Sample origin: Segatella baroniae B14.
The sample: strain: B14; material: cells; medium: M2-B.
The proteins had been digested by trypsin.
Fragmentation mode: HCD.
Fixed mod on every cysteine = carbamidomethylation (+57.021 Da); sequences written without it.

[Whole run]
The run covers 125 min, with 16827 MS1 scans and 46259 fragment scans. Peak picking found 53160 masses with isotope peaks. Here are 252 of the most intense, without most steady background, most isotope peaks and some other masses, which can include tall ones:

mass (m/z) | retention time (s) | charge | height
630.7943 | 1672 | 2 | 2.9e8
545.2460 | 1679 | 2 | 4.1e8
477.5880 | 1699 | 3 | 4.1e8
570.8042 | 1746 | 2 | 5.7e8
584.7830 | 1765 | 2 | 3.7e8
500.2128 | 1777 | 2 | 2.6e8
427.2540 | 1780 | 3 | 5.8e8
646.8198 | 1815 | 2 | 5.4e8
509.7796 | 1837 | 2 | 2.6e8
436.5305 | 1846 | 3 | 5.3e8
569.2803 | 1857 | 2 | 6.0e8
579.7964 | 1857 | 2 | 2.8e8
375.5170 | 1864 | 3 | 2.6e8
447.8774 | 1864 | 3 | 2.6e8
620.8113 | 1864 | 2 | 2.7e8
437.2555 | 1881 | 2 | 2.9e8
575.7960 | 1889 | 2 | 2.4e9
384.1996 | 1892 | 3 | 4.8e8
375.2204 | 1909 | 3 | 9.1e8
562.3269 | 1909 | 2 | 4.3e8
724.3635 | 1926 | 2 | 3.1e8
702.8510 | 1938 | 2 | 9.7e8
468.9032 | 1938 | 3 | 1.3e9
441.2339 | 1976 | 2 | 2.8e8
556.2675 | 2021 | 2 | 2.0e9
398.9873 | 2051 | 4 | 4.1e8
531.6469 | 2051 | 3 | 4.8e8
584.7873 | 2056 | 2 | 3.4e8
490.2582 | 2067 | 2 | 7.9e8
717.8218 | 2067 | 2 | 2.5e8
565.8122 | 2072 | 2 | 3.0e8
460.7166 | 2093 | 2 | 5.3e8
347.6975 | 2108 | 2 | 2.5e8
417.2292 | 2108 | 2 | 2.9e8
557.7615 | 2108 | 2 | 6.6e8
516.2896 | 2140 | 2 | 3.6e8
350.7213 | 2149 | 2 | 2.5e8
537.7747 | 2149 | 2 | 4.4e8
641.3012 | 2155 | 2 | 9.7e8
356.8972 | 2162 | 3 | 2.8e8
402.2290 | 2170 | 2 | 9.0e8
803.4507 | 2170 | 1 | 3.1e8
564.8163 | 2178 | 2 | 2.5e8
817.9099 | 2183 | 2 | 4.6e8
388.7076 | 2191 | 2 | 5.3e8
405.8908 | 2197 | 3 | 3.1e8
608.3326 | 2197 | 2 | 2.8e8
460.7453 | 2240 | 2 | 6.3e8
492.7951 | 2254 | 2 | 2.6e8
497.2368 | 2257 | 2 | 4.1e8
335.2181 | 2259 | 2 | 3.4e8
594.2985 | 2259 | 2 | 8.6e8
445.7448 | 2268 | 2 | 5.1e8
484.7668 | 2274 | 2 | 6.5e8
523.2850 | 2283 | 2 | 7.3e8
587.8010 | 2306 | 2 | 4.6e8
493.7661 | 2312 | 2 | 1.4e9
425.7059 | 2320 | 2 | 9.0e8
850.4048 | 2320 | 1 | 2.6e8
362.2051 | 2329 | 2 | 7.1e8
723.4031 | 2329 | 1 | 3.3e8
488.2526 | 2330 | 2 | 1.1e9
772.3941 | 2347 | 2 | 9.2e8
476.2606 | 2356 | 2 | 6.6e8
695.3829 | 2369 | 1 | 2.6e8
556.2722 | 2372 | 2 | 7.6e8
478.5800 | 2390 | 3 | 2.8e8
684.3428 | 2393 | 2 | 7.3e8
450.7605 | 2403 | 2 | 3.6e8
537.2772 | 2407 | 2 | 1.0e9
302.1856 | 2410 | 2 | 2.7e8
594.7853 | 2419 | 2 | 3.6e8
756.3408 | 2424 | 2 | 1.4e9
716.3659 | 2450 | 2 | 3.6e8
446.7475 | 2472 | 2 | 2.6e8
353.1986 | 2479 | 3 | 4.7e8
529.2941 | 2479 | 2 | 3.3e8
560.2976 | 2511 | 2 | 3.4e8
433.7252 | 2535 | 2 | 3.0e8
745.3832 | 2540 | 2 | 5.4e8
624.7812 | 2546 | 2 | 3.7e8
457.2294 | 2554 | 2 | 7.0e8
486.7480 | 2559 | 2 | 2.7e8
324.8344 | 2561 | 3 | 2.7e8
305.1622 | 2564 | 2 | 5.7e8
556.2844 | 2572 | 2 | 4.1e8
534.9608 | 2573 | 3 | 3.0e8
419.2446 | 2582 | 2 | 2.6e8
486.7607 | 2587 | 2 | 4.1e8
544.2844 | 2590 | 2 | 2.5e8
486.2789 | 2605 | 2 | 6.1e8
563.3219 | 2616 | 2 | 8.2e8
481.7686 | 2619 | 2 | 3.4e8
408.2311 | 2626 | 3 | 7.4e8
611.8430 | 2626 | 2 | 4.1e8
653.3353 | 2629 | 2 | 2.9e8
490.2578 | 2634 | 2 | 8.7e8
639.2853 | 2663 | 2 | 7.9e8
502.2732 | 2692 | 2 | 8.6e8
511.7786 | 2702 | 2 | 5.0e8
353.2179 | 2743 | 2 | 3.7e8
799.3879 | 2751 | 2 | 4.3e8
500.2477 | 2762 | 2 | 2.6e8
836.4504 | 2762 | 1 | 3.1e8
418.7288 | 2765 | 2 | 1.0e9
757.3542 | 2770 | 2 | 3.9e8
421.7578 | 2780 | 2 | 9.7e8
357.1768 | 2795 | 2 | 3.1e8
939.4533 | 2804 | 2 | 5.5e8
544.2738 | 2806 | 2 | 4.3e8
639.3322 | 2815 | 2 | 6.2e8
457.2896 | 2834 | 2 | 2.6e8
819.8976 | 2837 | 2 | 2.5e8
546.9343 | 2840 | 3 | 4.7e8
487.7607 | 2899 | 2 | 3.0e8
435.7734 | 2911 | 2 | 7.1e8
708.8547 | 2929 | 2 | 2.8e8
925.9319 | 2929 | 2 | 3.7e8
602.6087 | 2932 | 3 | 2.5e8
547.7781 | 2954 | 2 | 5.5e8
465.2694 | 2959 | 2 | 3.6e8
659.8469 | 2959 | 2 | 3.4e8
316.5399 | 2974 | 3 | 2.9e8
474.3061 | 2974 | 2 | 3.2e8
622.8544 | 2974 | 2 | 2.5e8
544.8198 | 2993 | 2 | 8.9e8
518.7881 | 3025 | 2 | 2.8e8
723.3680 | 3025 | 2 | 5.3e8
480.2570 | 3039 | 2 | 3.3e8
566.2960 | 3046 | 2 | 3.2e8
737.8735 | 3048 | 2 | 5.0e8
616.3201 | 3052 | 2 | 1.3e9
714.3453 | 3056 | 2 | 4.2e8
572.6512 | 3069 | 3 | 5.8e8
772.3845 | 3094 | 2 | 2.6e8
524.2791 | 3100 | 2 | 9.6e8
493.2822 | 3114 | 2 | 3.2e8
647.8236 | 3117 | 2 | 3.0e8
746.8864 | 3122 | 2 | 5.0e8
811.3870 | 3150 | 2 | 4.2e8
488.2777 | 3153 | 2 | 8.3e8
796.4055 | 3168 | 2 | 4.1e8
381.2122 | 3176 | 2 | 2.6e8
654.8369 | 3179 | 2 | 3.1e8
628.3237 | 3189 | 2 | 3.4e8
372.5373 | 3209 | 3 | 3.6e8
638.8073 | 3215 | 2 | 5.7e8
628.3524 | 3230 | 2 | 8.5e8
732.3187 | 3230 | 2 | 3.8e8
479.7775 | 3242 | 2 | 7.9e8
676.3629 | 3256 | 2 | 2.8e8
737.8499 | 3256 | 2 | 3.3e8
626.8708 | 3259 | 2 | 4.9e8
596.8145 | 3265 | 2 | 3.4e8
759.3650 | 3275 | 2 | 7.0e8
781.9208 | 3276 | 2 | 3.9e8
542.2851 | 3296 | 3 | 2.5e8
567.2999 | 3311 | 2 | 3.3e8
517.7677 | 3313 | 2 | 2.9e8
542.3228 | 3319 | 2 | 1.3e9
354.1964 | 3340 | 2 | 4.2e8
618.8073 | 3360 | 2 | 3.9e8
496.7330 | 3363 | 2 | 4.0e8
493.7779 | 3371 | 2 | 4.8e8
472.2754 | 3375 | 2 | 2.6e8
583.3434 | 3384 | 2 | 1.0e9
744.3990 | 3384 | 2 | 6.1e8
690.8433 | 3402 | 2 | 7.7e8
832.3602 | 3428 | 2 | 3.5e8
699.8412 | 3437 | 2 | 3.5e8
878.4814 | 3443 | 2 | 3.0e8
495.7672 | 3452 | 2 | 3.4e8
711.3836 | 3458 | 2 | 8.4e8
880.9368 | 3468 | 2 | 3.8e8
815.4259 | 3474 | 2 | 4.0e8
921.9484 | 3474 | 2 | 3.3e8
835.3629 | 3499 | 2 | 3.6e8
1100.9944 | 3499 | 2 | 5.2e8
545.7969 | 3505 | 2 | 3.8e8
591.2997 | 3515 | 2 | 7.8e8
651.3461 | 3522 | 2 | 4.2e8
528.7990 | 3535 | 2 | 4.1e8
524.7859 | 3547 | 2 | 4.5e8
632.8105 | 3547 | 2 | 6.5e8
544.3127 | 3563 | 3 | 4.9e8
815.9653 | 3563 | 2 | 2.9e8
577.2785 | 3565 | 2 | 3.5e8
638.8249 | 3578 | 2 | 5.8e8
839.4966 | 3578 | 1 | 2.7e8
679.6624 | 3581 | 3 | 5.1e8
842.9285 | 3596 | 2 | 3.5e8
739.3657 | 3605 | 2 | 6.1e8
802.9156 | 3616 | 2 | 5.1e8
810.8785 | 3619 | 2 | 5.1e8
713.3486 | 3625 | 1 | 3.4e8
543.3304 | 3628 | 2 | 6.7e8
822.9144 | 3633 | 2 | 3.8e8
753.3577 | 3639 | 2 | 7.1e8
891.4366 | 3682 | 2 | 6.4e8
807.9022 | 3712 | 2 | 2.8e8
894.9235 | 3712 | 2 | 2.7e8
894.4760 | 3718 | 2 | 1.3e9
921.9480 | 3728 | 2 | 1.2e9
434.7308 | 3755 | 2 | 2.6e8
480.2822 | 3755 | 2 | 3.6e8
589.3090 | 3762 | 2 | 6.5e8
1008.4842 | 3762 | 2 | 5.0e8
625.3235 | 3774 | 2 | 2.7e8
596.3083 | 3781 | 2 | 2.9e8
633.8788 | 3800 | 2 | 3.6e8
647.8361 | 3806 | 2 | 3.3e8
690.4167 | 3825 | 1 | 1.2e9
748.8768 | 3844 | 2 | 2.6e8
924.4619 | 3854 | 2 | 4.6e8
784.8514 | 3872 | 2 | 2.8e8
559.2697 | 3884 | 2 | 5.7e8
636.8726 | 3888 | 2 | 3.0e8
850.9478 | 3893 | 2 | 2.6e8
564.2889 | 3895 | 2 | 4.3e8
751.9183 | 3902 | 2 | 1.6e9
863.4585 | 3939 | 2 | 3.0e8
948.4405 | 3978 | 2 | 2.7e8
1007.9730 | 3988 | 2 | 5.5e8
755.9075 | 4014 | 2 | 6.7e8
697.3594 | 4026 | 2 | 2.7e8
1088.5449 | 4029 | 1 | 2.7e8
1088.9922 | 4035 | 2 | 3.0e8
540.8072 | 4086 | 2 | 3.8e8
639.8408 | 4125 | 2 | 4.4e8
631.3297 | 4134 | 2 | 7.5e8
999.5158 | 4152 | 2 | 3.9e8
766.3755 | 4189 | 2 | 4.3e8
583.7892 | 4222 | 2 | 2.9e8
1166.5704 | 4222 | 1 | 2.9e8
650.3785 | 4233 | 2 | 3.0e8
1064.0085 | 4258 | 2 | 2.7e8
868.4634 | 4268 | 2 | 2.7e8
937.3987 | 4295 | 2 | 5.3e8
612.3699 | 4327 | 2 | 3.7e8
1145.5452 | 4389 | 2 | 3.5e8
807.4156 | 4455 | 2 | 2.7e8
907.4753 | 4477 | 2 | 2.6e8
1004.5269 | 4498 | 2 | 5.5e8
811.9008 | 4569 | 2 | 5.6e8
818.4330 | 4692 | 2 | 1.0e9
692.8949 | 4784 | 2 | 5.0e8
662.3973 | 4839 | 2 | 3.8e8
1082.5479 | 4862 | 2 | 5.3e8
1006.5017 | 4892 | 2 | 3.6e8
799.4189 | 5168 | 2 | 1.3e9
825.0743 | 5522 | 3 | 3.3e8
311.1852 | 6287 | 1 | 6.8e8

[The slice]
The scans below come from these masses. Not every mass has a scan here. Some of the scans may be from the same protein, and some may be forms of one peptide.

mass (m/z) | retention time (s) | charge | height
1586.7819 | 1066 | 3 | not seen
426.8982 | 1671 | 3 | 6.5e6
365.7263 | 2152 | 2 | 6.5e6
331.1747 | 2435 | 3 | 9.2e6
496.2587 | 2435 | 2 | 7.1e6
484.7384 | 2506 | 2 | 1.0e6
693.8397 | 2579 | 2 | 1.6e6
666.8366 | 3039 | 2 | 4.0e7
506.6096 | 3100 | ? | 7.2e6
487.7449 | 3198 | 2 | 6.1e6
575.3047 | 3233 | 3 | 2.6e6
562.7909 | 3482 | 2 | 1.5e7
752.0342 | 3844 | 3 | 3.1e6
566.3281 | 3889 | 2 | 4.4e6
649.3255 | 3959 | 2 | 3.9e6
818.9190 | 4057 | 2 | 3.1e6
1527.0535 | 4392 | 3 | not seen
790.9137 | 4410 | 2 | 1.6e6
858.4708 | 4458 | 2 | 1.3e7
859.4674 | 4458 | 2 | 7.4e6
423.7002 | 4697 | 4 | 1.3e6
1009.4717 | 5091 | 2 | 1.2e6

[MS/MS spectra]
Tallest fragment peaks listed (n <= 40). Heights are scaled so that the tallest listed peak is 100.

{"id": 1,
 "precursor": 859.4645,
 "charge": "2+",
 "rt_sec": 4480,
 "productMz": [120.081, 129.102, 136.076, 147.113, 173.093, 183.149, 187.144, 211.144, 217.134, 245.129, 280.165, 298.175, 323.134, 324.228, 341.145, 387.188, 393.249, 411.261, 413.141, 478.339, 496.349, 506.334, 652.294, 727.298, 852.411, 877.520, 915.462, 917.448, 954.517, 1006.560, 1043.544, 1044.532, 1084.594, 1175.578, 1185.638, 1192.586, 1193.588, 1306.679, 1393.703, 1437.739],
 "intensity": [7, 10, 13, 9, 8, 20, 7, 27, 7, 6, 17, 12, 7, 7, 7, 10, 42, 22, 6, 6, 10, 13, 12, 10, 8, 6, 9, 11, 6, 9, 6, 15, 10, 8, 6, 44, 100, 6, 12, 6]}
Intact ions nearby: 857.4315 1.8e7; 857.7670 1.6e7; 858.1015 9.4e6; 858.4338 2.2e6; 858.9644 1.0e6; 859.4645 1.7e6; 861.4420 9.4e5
Peak annotations: 147.113 -> y1, 652.294 -> y5, 852.411 -> y7, 1192.586 -> y11, 211.144 -> b2, 324.228 -> b3, 411.261 -> b4, 129.102 -> y1-H2O, 393.249 -> b4-H2O, 506.334 -> b5-H2O, 183.149 -> a2, 280.165 -> internal-PIS-H2O, 298.175 -> internal-PIS, 120.081 -> F immonium, 1193.588 -> y11 iso1
Interpretation: LPISIPSGVTVNFDEK with an M+2 precursor (prob. 0.90)
Source protein: Large ribosomal subunit protein uL6 (rplF, D8E046, Segatella baroniae)

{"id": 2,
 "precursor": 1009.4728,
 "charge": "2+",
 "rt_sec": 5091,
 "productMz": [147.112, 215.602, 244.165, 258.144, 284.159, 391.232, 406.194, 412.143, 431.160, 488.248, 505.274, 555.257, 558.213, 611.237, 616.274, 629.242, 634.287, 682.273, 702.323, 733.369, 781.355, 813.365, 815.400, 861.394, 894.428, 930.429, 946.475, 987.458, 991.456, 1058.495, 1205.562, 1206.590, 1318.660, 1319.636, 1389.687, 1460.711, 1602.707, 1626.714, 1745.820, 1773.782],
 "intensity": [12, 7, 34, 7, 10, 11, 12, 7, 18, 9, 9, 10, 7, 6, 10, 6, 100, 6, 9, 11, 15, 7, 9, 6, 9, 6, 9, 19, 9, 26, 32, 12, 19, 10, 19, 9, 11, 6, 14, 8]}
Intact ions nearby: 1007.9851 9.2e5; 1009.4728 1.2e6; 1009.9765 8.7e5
Peak annotations: 147.112 -> y1, 555.257 -> y4, 702.323 -> y5, 815.400 -> y6, 930.429 -> y7, 987.458 -> y8, 1058.495 -> y9, 1205.562 -> y10, 1318.660 -> y11, 1389.687 -> y12, 1460.711 -> y13, 558.213 -> b7, 629.242 -> b8, 813.365 -> b10, 611.237 -> b8-H2O, 682.273 -> b9-H2O
Interpretation: AGAGGDEAALFAGDLFNMYK (prob. 0.99)
Source protein: Peptide chain release factor 1 (prfA, D8DWU9, Segatella baroniae)

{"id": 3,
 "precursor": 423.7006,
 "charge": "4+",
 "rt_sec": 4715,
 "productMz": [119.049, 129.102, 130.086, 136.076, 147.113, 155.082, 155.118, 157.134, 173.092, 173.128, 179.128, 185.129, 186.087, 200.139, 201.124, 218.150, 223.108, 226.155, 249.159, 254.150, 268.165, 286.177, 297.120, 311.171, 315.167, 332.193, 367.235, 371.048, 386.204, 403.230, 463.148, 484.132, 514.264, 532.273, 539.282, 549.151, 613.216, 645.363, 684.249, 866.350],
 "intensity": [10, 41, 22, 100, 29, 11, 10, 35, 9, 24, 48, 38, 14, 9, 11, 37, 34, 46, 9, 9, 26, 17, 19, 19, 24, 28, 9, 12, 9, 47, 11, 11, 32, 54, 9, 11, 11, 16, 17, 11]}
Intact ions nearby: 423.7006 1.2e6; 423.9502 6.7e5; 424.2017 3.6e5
Peak annotations: 147.113 -> y1, 129.102 -> y1-H2O, 130.086 -> y1-NH3, 311.171 -> b3-H2O, 539.282 -> b5-H2O, 173.092 -> a2
Interpretation: EAKDILANESDPDM(ox)K (prob. 0.40) / DAKAEHMNSQGDFIK with an M+1 precursor (prob. 0.05) / other (prob. 0.55)
Source protein: Peptide chain release factor 1 (prfA, D8DWU9, Segatella baroniae), if the peptide is right

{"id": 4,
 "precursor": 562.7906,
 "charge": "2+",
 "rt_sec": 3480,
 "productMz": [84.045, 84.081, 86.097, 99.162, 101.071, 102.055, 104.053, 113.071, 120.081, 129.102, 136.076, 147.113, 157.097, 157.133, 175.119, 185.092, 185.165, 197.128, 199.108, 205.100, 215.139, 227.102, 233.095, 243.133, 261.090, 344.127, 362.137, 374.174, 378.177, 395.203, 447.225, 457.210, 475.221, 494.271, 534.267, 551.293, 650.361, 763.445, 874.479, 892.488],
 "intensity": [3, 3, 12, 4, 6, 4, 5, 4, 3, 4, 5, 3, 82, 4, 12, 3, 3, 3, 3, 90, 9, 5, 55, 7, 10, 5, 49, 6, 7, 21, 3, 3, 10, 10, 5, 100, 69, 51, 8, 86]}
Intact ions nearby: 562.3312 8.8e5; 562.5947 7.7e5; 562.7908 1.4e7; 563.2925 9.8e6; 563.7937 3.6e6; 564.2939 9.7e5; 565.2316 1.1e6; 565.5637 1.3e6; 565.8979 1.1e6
Peak annotations: 175.119 -> y1, 395.203 -> y3, 494.271 -> y4, 551.293 -> y5, 650.361 -> y6, 763.445 -> y7, 892.488 -> y8, 233.095 -> b2, 362.137 -> b3, 475.221 -> b4, 378.177 -> y3-NH3, 534.267 -> y5-NH3, 874.479 -> y8-H2O, 344.127 -> b3-H2O, 457.210 -> b4-H2O, 205.100 -> a2, 447.225 -> a4, 129.102 -> internal-VG-CO, 157.097 -> internal-VG, 215.139 -> internal-EL-CO, 243.133 -> internal-EL, 261.090 -> internal-ME, 374.174 -> internal-MEL, 84.045 -> E-H2O immonium, 86.097 -> L/I immonium, 102.055 -> E immonium, 104.053 -> M immonium, 136.076 -> Y immonium
Interpretation: TMELVGVGYR (prob. 0.99)
Source protein: Large ribosomal subunit protein uL6 (rplF, D8E046, Segatella baroniae)

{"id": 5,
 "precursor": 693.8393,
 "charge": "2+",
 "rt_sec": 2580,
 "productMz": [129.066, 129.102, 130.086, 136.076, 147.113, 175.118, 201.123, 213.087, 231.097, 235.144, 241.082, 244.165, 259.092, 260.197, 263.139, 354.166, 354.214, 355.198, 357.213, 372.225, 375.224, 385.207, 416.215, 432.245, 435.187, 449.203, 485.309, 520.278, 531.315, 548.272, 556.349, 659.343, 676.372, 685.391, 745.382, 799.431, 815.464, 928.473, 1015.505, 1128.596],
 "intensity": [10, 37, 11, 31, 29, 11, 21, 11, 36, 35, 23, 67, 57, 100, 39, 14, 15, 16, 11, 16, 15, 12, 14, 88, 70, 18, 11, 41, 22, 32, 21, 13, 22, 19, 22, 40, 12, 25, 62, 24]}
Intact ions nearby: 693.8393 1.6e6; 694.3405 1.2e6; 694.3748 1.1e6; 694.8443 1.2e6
Peak annotations: 147.113 -> y1, 244.165 -> y2, 372.225 -> y3, 485.309 -> y4, 556.349 -> y5, 685.391 -> y6, 799.431 -> y7, 928.473 -> y8, 1015.505 -> y9, 1128.596 -> y10, 259.092 -> b2, 129.102 -> y1-H2O, 130.086 -> y1-NH3, 354.214 -> y3-H2O, 355.198 -> y3-NH3, 241.082 -> b2-H2O, 354.166 -> b3-H2O, 231.097 -> a2, 201.123 -> internal-LS
Interpretation: EELSENEALQPK (prob. 0.99)
Source protein: Peptide chain release factor 1 (prfA, D8DWU9, Segatella baroniae)

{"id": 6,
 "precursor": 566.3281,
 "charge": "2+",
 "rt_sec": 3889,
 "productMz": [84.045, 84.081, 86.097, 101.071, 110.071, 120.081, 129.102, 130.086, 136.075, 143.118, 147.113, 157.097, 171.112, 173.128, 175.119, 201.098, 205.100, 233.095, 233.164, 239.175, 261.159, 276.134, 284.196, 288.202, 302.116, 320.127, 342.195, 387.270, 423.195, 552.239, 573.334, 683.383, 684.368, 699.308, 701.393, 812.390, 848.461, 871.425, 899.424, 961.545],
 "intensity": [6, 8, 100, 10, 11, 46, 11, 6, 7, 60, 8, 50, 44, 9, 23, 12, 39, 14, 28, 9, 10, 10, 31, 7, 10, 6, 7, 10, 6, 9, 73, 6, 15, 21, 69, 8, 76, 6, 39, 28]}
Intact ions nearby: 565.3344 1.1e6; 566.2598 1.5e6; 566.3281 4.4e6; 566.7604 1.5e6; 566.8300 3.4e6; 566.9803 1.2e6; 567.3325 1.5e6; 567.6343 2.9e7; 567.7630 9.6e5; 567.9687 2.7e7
Peak annotations: 175.119 -> y1, 288.202 -> y2, 387.270 -> y3, 573.334 -> y5, 701.393 -> y6, 848.461 -> y7, 961.545 -> y8, 171.112 -> b2, 284.196 -> b3, 683.383 -> y6-H2O, 684.368 -> y6-NH3, 342.195 -> y6-H2O++, 143.118 -> a2, 233.164 -> internal-LF-CO, 261.159 -> internal-LF, 276.134 -> internal-FQ, 84.045 -> E-H2O immonium, 86.097 -> L/I immonium, 101.071 -> Q immonium, 120.081 -> F immonium
Interpretation: GILFQGEVIR (prob. 0.99)
Source protein: Large ribosomal subunit protein uL6 (rplF, D8E046, Segatella baroniae)

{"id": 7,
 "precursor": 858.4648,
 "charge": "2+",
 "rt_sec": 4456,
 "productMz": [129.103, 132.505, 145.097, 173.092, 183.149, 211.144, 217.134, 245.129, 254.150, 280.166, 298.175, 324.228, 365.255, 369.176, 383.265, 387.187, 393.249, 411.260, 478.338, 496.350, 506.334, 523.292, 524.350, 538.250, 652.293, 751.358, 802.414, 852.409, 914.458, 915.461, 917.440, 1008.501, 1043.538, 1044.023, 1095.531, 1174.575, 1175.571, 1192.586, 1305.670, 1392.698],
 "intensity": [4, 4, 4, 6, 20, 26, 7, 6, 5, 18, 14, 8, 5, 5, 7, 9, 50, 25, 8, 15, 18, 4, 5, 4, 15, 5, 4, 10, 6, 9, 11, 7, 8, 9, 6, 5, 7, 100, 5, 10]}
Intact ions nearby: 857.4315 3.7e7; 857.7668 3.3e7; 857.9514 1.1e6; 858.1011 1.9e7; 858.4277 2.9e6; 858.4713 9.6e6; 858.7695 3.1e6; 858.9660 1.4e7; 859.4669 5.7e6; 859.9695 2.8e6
Peak annotations: 538.250 -> y4, 652.293 -> y5, 751.358 -> y6, 852.409 -> y7, 1008.501 -> y9, 1095.531 -> y10, 1192.586 -> y11, 1305.670 -> y12, 1392.698 -> y13, 211.144 -> b2, 324.228 -> b3, 411.260 -> b4, 524.350 -> b5, 129.103 -> y1-H2O, 1174.575 -> y11-H2O, 393.249 -> b4-H2O, 506.334 -> b5-H2O, 183.149 -> a2, 383.265 -> a4, 496.350 -> a5, 280.166 -> internal-PIS-H2O, 298.175 -> internal-PIS, 1175.571 -> y11-H2O iso1
Interpretation: LPISIPSGVTVNFDEK (prob. 0.99)
Source protein: Large ribosomal subunit protein uL6 (rplF, D8E046, Segatella baroniae)

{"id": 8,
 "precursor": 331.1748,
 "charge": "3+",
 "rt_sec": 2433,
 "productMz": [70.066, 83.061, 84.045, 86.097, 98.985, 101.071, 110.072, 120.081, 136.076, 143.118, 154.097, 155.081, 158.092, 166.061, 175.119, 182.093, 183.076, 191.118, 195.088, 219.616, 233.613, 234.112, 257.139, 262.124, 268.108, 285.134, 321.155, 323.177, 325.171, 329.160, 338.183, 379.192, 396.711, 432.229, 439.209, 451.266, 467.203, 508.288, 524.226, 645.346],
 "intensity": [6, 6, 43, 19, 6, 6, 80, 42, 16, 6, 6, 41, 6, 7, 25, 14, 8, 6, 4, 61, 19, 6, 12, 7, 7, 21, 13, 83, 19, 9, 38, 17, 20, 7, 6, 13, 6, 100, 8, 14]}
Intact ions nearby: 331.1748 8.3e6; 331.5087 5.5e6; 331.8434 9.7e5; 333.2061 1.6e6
Peak annotations: 175.119 -> y1, 338.183 -> y2, 451.266 -> y3, 508.288 -> y4, 645.346 -> y5, 323.177 -> y5++, 396.711 -> y6++, 432.229 -> y7++, 158.092 -> y1-NH3, 321.155 -> y2-NH3, 182.093 -> b2-H2O, 183.076 -> b2-NH3, 329.160 -> b3-H2O, 467.203 -> b4-NH3, 233.613 -> b4-H2O++, 524.226 -> b5-NH3, 262.124 -> b5-H2O++, 101.071 -> a1, 325.171 -> p-H2O+++, 195.088 -> internal-HG, 257.139 -> internal-FH-CO, 285.134 -> internal-FH, 84.045 -> Q-NH3 immonium, 86.097 -> L/I immonium, 110.072 -> H immonium, 120.081 -> F immonium, 136.076 -> Y immonium
Interpretation: QAFHGLYR (prob. 0.99)
Source protein: Large ribosomal subunit protein uL6 (rplF, D8E046, Segatella baroniae)

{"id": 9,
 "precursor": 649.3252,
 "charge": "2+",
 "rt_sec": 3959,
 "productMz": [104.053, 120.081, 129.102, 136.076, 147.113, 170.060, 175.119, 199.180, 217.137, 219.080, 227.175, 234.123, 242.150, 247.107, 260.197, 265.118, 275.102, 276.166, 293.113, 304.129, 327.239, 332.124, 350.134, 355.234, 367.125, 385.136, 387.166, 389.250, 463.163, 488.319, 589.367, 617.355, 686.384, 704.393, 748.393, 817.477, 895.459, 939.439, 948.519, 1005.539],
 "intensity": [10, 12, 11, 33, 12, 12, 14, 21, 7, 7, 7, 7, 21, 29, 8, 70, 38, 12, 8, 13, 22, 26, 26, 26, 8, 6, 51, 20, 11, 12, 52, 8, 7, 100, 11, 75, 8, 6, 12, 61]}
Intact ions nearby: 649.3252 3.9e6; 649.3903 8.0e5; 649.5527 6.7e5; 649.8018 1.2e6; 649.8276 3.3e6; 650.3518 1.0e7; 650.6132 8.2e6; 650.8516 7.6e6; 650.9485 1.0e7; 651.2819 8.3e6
Peak annotations: 175.119 -> y1, 276.166 -> y2, 389.250 -> y3, 488.319 -> y4, 589.367 -> y5, 704.393 -> y6, 817.477 -> y7, 948.519 -> y8, 1005.539 -> y9, 293.113 -> b2, 350.134 -> b3, 686.384 -> y6-H2O, 275.102 -> b2-H2O, 332.124 -> b3-H2O, 463.163 -> b4-H2O, 265.118 -> a2, 104.053 -> M immonium, 136.076 -> Y immonium
Interpretation: EYGMIDTVLTR (prob. 0.99)
Source protein: ATP-dependent Clp protease proteolytic subunit (clpP, D8DZV8, Segatella baroniae)

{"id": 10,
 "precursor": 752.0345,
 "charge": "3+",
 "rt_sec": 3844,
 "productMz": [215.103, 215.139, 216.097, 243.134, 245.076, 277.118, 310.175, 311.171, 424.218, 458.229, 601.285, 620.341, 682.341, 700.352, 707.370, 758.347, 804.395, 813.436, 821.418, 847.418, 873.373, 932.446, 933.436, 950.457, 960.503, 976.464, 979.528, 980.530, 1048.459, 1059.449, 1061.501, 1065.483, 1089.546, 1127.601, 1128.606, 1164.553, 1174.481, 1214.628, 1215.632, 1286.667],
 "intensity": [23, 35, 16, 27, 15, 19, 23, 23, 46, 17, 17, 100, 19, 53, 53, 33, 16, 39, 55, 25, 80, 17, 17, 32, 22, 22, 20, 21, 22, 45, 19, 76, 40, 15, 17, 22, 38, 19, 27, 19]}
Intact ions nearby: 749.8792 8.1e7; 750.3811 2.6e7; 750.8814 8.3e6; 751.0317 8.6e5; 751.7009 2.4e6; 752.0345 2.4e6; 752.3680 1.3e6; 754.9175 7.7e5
Peak annotations: 310.175 -> y2, 424.218 -> y3, 620.341 -> y5, 707.370 -> y6, 821.418 -> y7, 950.457 -> y8, 1065.483 -> y9, 1164.553 -> y10, 243.134 -> b2, 601.285 -> b5, 700.352 -> b6, 813.436 -> b7, 960.503 -> b8, 1089.546 -> b9, 804.395 -> y7-NH3, 932.446 -> y8-H2O, 933.436 -> y8-NH3, 1048.459 -> y9-NH3, 1061.501 -> y18-H2O++, 682.341 -> b6-H2O, 215.139 -> a2, 215.103 -> internal-VD, 245.076 -> internal-ED, 277.118 -> internal-FE, 311.171 -> internal-PVN
Interpretation: IEDDKVIFEVDENSPVNYK with an M+1 precursor (prob. 0.99)
Source protein: Large ribosomal subunit protein uL6 (rplF, D8E046, Segatella baroniae)

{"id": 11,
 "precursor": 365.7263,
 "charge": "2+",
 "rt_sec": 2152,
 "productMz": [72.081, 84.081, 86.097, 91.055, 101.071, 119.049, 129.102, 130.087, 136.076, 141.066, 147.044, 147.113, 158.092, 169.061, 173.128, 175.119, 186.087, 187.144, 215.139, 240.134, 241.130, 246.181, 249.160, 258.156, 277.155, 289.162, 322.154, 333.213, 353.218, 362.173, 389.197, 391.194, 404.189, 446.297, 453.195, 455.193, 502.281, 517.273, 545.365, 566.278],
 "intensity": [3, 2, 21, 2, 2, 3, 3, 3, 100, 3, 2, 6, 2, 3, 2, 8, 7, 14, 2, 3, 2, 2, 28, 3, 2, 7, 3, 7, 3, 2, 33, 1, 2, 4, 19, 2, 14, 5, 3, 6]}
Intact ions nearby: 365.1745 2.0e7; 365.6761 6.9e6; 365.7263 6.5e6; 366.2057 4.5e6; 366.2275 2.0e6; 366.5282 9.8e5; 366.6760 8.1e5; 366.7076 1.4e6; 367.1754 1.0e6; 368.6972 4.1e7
Peak annotations: 147.113 -> y1, 246.181 -> y2, 333.213 -> y3, 446.297 -> y4, 545.365 -> y5, 186.087 -> b2, 129.102 -> y1-H2O, 130.087 -> y1-NH3, 215.139 -> y4-NH3++, 169.061 -> b2-NH3, 158.092 -> a2, 72.081 -> V immonium, 84.081 -> K-NH3 immonium, 86.097 -> L/I immonium
Interpretation: ANVISVK (prob. 0.99)
Source protein: Large ribosomal subunit protein uL6 (rplF, D8E046, Segatella baroniae)

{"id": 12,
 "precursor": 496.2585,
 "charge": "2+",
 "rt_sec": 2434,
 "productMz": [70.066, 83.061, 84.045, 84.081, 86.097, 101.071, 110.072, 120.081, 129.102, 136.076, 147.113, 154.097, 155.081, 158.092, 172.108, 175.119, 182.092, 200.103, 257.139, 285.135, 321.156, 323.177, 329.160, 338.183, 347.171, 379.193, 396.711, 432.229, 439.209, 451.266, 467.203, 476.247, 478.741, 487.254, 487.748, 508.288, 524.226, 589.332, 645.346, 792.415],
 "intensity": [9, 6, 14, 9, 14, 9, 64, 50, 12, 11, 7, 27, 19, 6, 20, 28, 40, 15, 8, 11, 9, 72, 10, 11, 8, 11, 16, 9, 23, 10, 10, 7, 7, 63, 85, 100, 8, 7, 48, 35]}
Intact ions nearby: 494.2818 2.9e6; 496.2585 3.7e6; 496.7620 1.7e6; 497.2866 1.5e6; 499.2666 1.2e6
Same neutral mass as scan 8, in a different charge state and at about the same time. Shared peaks include scan 8's y1, y2, y3, y4, y5, y5++, y6++ and y7++.
Peak annotations: 175.119 -> y1, 338.183 -> y2, 451.266 -> y3, 508.288 -> y4, 645.346 -> y5, 323.177 -> y5++, 792.415 -> y6, 396.711 -> y6++, 432.229 -> y7++, 200.103 -> b2, 347.171 -> b3, 158.092 -> y1-NH3, 321.156 -> y2-NH3, 182.092 -> b2-H2O, 329.160 -> b3-H2O, 467.203 -> b4-NH3, 524.226 -> b5-NH3, 101.071 -> a1, 172.108 -> a2, 487.254 -> p-H2O++, 487.748 -> p-NH3++, 257.139 -> internal-FH-CO, 285.135 -> internal-FH, 84.045 -> Q-NH3 immonium, 86.097 -> L/I immonium, 110.072 -> H immonium, 120.081 -> F immonium, 136.076 -> Y immonium
Interpretation: QAFHGLYR (prob. 0.99)
Source protein: Large ribosomal subunit protein uL6 (rplF, D8E046, Segatella baroniae)

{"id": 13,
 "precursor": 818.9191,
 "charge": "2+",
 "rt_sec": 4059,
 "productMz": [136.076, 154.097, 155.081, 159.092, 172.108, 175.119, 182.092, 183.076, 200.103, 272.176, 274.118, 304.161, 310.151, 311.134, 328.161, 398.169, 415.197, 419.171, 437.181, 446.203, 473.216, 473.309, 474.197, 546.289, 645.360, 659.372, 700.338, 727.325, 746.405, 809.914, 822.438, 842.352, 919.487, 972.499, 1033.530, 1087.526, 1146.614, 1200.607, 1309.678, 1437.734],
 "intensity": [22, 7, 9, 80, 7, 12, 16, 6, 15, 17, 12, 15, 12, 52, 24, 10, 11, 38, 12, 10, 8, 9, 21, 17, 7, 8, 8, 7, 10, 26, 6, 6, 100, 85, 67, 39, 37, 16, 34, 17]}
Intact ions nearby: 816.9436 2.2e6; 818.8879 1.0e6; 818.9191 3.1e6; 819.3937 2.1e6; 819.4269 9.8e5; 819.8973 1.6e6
Peak annotations: 175.119 -> y1, 304.161 -> y2, 546.289 -> y4, 659.372 -> y5, 822.438 -> y6, 919.487 -> y7, 1033.530 -> y8, 1146.614 -> y9, 1309.678 -> y10, 1437.734 -> y11, 200.103 -> b2, 328.161 -> b3, 415.197 -> y3-H2O, 182.092 -> b2-H2O, 183.076 -> b2-NH3, 310.151 -> b3-H2O, 311.134 -> b3-NH3, 473.216 -> b4-H2O, 474.197 -> b4-NH3, 700.338 -> b6-H2O, 172.108 -> a2, 809.914 -> p-H2O++, 136.076 -> Y immonium
Interpretation: QAQYLNPYILEER (prob. 0.99)
Source protein: ATP-dependent Clp protease proteolytic subunit (clpP, D8DZV8, Segatella baroniae)

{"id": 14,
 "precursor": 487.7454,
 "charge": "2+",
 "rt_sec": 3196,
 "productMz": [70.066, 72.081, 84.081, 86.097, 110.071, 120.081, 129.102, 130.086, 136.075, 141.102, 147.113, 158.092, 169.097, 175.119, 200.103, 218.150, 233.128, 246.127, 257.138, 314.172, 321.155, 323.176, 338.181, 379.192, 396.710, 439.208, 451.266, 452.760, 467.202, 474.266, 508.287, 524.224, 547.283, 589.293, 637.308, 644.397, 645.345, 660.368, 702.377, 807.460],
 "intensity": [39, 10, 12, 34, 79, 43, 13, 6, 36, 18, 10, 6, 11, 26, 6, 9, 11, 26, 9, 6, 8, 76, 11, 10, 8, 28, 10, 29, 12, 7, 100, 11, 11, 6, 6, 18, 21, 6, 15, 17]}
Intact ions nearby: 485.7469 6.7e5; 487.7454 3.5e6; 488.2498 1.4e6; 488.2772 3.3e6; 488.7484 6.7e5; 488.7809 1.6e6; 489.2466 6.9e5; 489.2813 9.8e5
Relative to scan 12, this peptide measures about 17.03 Da lighter. The peaks in common include that scan's y1, y2, y3, y4, y5, y5++ and y6++.
Peak annotations: 175.119 -> y1, 338.181 -> y2, 451.266 -> y3, 508.287 -> y4, 645.345 -> y5, 323.176 -> y5++, 396.710 -> y6++, 467.202 -> b4, 524.224 -> b5, 637.308 -> b6, 158.092 -> y1-NH3, 321.155 -> y2-NH3, 439.208 -> a4, 86.097 -> L/I immonium, 110.071 -> H immonium, 120.081 -> F immonium, 136.075 -> Y immonium
Interpretation: (pyro)-QAFHGLYR (prob. 0.99)
Source protein: Large ribosomal subunit protein uL6 (rplF, D8E046, Segatella baroniae)

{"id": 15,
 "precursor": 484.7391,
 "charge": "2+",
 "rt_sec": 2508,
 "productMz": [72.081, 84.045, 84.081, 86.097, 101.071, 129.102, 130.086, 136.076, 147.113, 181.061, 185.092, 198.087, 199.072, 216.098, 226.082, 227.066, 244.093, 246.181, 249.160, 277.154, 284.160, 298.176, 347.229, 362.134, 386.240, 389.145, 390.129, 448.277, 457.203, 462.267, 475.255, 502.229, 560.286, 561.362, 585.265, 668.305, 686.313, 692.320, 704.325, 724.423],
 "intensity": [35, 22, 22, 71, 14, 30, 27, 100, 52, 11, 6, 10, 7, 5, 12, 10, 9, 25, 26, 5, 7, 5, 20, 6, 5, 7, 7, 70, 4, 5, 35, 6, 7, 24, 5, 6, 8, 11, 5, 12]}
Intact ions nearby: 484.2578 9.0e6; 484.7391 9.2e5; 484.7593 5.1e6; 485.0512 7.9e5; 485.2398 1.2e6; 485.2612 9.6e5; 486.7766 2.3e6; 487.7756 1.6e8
Peak annotations: -
Interpretation: unassigned

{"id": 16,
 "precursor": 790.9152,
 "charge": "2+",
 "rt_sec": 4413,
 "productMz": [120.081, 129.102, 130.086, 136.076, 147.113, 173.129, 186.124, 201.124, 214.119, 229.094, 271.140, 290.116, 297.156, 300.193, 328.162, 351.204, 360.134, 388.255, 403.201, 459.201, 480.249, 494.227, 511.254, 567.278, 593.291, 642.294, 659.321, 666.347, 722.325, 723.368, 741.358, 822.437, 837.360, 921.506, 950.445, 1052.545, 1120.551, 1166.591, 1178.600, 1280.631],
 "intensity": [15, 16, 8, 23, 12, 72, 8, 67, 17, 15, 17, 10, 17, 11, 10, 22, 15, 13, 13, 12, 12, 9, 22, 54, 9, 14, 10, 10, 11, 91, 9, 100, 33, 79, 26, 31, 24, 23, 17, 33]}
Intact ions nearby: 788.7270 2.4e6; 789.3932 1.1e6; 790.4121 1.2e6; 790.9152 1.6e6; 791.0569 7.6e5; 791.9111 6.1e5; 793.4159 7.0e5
Peak annotations: 147.113 -> y1, 351.204 -> y3, 480.249 -> y4, 567.278 -> y5, 666.347 -> y6, 723.368 -> y7, 822.437 -> y8, 921.506 -> y9, 1052.545 -> y10, 1166.591 -> y11, 1280.631 -> y12, 201.124 -> b2, 300.193 -> b3, 659.321 -> b6, 129.102 -> y1-H2O, 130.086 -> y1-NH3, 511.254 -> b5-NH3, 642.294 -> b6-NH3, 741.358 -> b7-NH3, 173.129 -> a2, 186.124 -> internal-VN-CO, 214.119 -> internal-VN, 229.094 -> internal-NN, 328.162 -> internal-VNN, 360.134 -> internal-NNM, 459.201 -> internal-VNNM, 120.081 -> F immonium
Interpretation: SLVNNMVVGVSEGFK with an M+1 precursor (prob. 0.99)
Source protein: Large ribosomal subunit protein uL6 (rplF, D8E046, Segatella baroniae)

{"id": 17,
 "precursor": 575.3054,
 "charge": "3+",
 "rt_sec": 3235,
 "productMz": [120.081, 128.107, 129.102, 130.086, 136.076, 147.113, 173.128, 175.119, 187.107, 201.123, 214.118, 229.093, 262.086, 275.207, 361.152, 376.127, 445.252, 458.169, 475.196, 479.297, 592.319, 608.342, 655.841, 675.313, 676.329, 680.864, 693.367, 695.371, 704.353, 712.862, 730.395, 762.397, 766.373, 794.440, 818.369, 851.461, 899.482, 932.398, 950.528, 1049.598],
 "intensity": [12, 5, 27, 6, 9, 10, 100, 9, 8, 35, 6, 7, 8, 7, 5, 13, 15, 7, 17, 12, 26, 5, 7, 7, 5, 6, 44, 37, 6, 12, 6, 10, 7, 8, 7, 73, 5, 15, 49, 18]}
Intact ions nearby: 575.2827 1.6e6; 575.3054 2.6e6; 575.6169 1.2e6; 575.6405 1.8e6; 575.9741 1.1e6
Peak annotations: 147.113 -> y1, 275.207 -> y2, 479.297 -> y4, 608.342 -> y5, 695.371 -> y6, 794.440 -> y7, 851.461 -> y8, 950.528 -> y9, 1049.598 -> y10, 655.841 -> y12++, 712.862 -> y13++, 762.397 -> y14++, 201.123 -> b2, 675.313 -> b6, 129.102 -> y1-H2O, 130.086 -> y1-NH3, 680.864 -> y13-CH4SO++, 704.353 -> y13-NH3++, 730.395 -> y14-CH4SO++, 173.128 -> a2, 187.107 -> internal-VS, 214.118 -> internal-VN, 229.093 -> internal-NN, 262.086 -> internal-NM(ox), 361.152 -> internal-NM(ox)V, 376.127 -> internal-NNM(ox), 475.196 -> internal-VNNM(ox), 120.081 -> F immonium
Interpretation: SLVNNM(ox)VVGVSEGFKK (prob. 0.99)
Source protein: Large ribosomal subunit protein uL6 (rplF, D8E046, Segatella baroniae)
Probably mixed in: KGTWTEDNVTFNGVR [z=3] - 175.119 -> y1, 445.252 -> y4, 592.319 -> y5, 693.367 -> y6, 818.369 -> b7

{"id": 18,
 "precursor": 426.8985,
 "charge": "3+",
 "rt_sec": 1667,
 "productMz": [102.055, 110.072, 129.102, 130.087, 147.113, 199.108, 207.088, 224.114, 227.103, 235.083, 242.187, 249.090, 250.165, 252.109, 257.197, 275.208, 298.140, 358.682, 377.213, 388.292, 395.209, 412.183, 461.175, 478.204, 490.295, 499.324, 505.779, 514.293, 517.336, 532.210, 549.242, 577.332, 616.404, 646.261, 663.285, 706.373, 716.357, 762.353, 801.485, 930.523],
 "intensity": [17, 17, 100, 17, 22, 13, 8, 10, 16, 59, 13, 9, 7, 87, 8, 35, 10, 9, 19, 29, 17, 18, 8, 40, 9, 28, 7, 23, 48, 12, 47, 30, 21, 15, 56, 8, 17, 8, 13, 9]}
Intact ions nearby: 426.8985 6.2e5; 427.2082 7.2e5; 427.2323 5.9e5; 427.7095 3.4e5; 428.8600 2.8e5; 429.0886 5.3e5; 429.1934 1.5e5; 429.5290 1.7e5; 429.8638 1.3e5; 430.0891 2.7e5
Peak annotations: -
Interpretation: no peptide assigned

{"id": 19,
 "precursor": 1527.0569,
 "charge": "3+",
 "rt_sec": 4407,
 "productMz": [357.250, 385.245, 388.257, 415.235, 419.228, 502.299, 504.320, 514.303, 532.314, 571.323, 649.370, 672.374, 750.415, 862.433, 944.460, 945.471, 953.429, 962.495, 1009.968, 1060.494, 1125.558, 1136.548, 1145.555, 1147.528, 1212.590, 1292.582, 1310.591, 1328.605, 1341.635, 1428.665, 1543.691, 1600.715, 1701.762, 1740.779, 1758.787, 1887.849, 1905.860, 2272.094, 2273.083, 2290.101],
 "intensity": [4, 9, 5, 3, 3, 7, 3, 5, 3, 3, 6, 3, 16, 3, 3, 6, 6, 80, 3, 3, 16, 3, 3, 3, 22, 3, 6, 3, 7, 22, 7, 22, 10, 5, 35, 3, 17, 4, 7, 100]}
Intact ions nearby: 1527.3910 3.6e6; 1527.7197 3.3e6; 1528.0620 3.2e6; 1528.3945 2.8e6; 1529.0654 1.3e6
Peak annotations: -
Interpretation: unassigned

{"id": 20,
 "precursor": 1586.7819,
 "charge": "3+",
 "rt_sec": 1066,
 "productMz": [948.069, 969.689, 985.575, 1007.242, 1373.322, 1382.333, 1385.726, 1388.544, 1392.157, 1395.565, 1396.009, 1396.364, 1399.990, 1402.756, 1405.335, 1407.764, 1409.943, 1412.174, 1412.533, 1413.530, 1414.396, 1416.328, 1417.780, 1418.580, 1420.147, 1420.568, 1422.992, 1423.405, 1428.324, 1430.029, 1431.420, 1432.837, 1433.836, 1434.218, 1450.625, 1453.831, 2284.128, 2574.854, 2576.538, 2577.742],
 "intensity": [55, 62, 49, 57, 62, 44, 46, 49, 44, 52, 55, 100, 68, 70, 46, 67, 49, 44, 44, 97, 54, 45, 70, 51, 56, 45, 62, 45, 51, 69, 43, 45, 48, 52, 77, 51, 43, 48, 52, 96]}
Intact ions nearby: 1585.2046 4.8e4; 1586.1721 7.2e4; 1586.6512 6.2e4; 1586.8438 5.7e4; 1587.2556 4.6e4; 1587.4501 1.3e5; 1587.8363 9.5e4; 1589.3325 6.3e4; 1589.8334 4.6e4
Peak annotations: -
Interpretation: unassigned

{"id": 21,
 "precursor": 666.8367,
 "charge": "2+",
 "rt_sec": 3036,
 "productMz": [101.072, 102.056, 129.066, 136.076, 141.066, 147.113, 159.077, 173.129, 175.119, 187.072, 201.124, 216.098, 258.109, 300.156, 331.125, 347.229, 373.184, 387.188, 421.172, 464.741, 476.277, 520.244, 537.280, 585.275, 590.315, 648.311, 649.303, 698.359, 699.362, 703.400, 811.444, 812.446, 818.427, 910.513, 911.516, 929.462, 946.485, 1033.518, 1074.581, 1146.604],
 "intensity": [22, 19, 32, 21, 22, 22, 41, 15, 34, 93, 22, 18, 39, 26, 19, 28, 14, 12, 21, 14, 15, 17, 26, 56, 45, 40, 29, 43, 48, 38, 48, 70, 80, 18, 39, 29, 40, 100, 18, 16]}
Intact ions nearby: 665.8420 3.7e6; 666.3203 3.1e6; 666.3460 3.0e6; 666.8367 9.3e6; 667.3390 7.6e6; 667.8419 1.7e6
Peak annotations: 147.113 -> y1, 347.229 -> y3, 476.277 -> y4, 590.315 -> y5, 703.400 -> y6, 818.427 -> y7, 946.485 -> y8, 1033.518 -> y9, 1146.604 -> y10, 187.072 -> b2, 300.156 -> b3, 387.188 -> b4, 929.462 -> y8-NH3, 464.741 -> y8-H2O++, 159.077 -> a2, 173.129 -> internal-LS-CO, 201.124 -> internal-LS, 216.098 -> internal-SQ, 331.125 -> internal-SQD, 101.072 -> Q immonium, 102.056 -> E immonium
Interpretation: GELSQDINESIK (prob. 0.99)
Source protein: Large ribosomal subunit protein uL6 (rplF, D8E046, Segatella baroniae)

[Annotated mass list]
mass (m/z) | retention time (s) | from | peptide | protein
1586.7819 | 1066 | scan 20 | unassigned | -
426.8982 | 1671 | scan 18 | unassigned | -
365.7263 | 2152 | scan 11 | ANVISVK | rplF
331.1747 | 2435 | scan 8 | QAFHGLYR | rplF
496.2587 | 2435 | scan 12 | QAFHGLYR | rplF
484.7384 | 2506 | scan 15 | unassigned | -
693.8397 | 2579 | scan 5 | EELSENEALQPK | prfA
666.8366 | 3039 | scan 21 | GELSQDINESIK | rplF
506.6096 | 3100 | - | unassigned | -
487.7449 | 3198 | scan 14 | (pyro)-QAFHGLYR | rplF
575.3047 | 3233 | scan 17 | SLVNNM(ox)VVGVSEGFKK | rplF
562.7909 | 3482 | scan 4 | TMELVGVGYR | rplF
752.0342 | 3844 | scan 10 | IEDDKVIFEVDENSPVNYK with an M+1 precursor | rplF
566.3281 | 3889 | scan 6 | GILFQGEVIR | rplF
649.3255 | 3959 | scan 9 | EYGMIDTVLTR | clpP
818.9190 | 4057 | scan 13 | QAQYLNPYILEER | clpP
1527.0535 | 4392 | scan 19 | unassigned | -
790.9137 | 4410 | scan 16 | SLVNNMVVGVSEGFK with an M+1 precursor | rplF
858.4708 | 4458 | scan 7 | LPISIPSGVTVNFDEK | rplF
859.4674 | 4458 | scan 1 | LPISIPSGVTVNFDEK with an M+2 precursor | rplF
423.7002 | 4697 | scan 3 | EAKDILANESDPDM(ox)K (only a guess) | prfA, if the peptide is right
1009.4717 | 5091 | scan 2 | AGAGGDEAALFAGDLFNMYK | prfA

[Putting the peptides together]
- Scans 1, 4, 6, 7, 8, 10, 11, 12, 14, 16, 17 and 21: 9 peptides of Large ribosomal subunit protein uL6 (rplF, D8E046, Segatella baroniae). These scans cover residues 7-29, 33-44, 47-65, 68-101 and 171-180 of its 190 residues.
- Scans 2 and 5: 2 peptides of Peptide chain release factor 1 (prfA, D8DWU9, Segatella baroniae). These scans cover residues 85-96 and 122-141 of its 370 residues. Scan 3 may belong here too.
- Scans 9 and 13: 2 peptides of ATP-dependent Clp protease proteolytic subunit (clpP, D8DZV8, Segatella baroniae). These scans cover residues 27-39 and 210-220 of its 222 residues.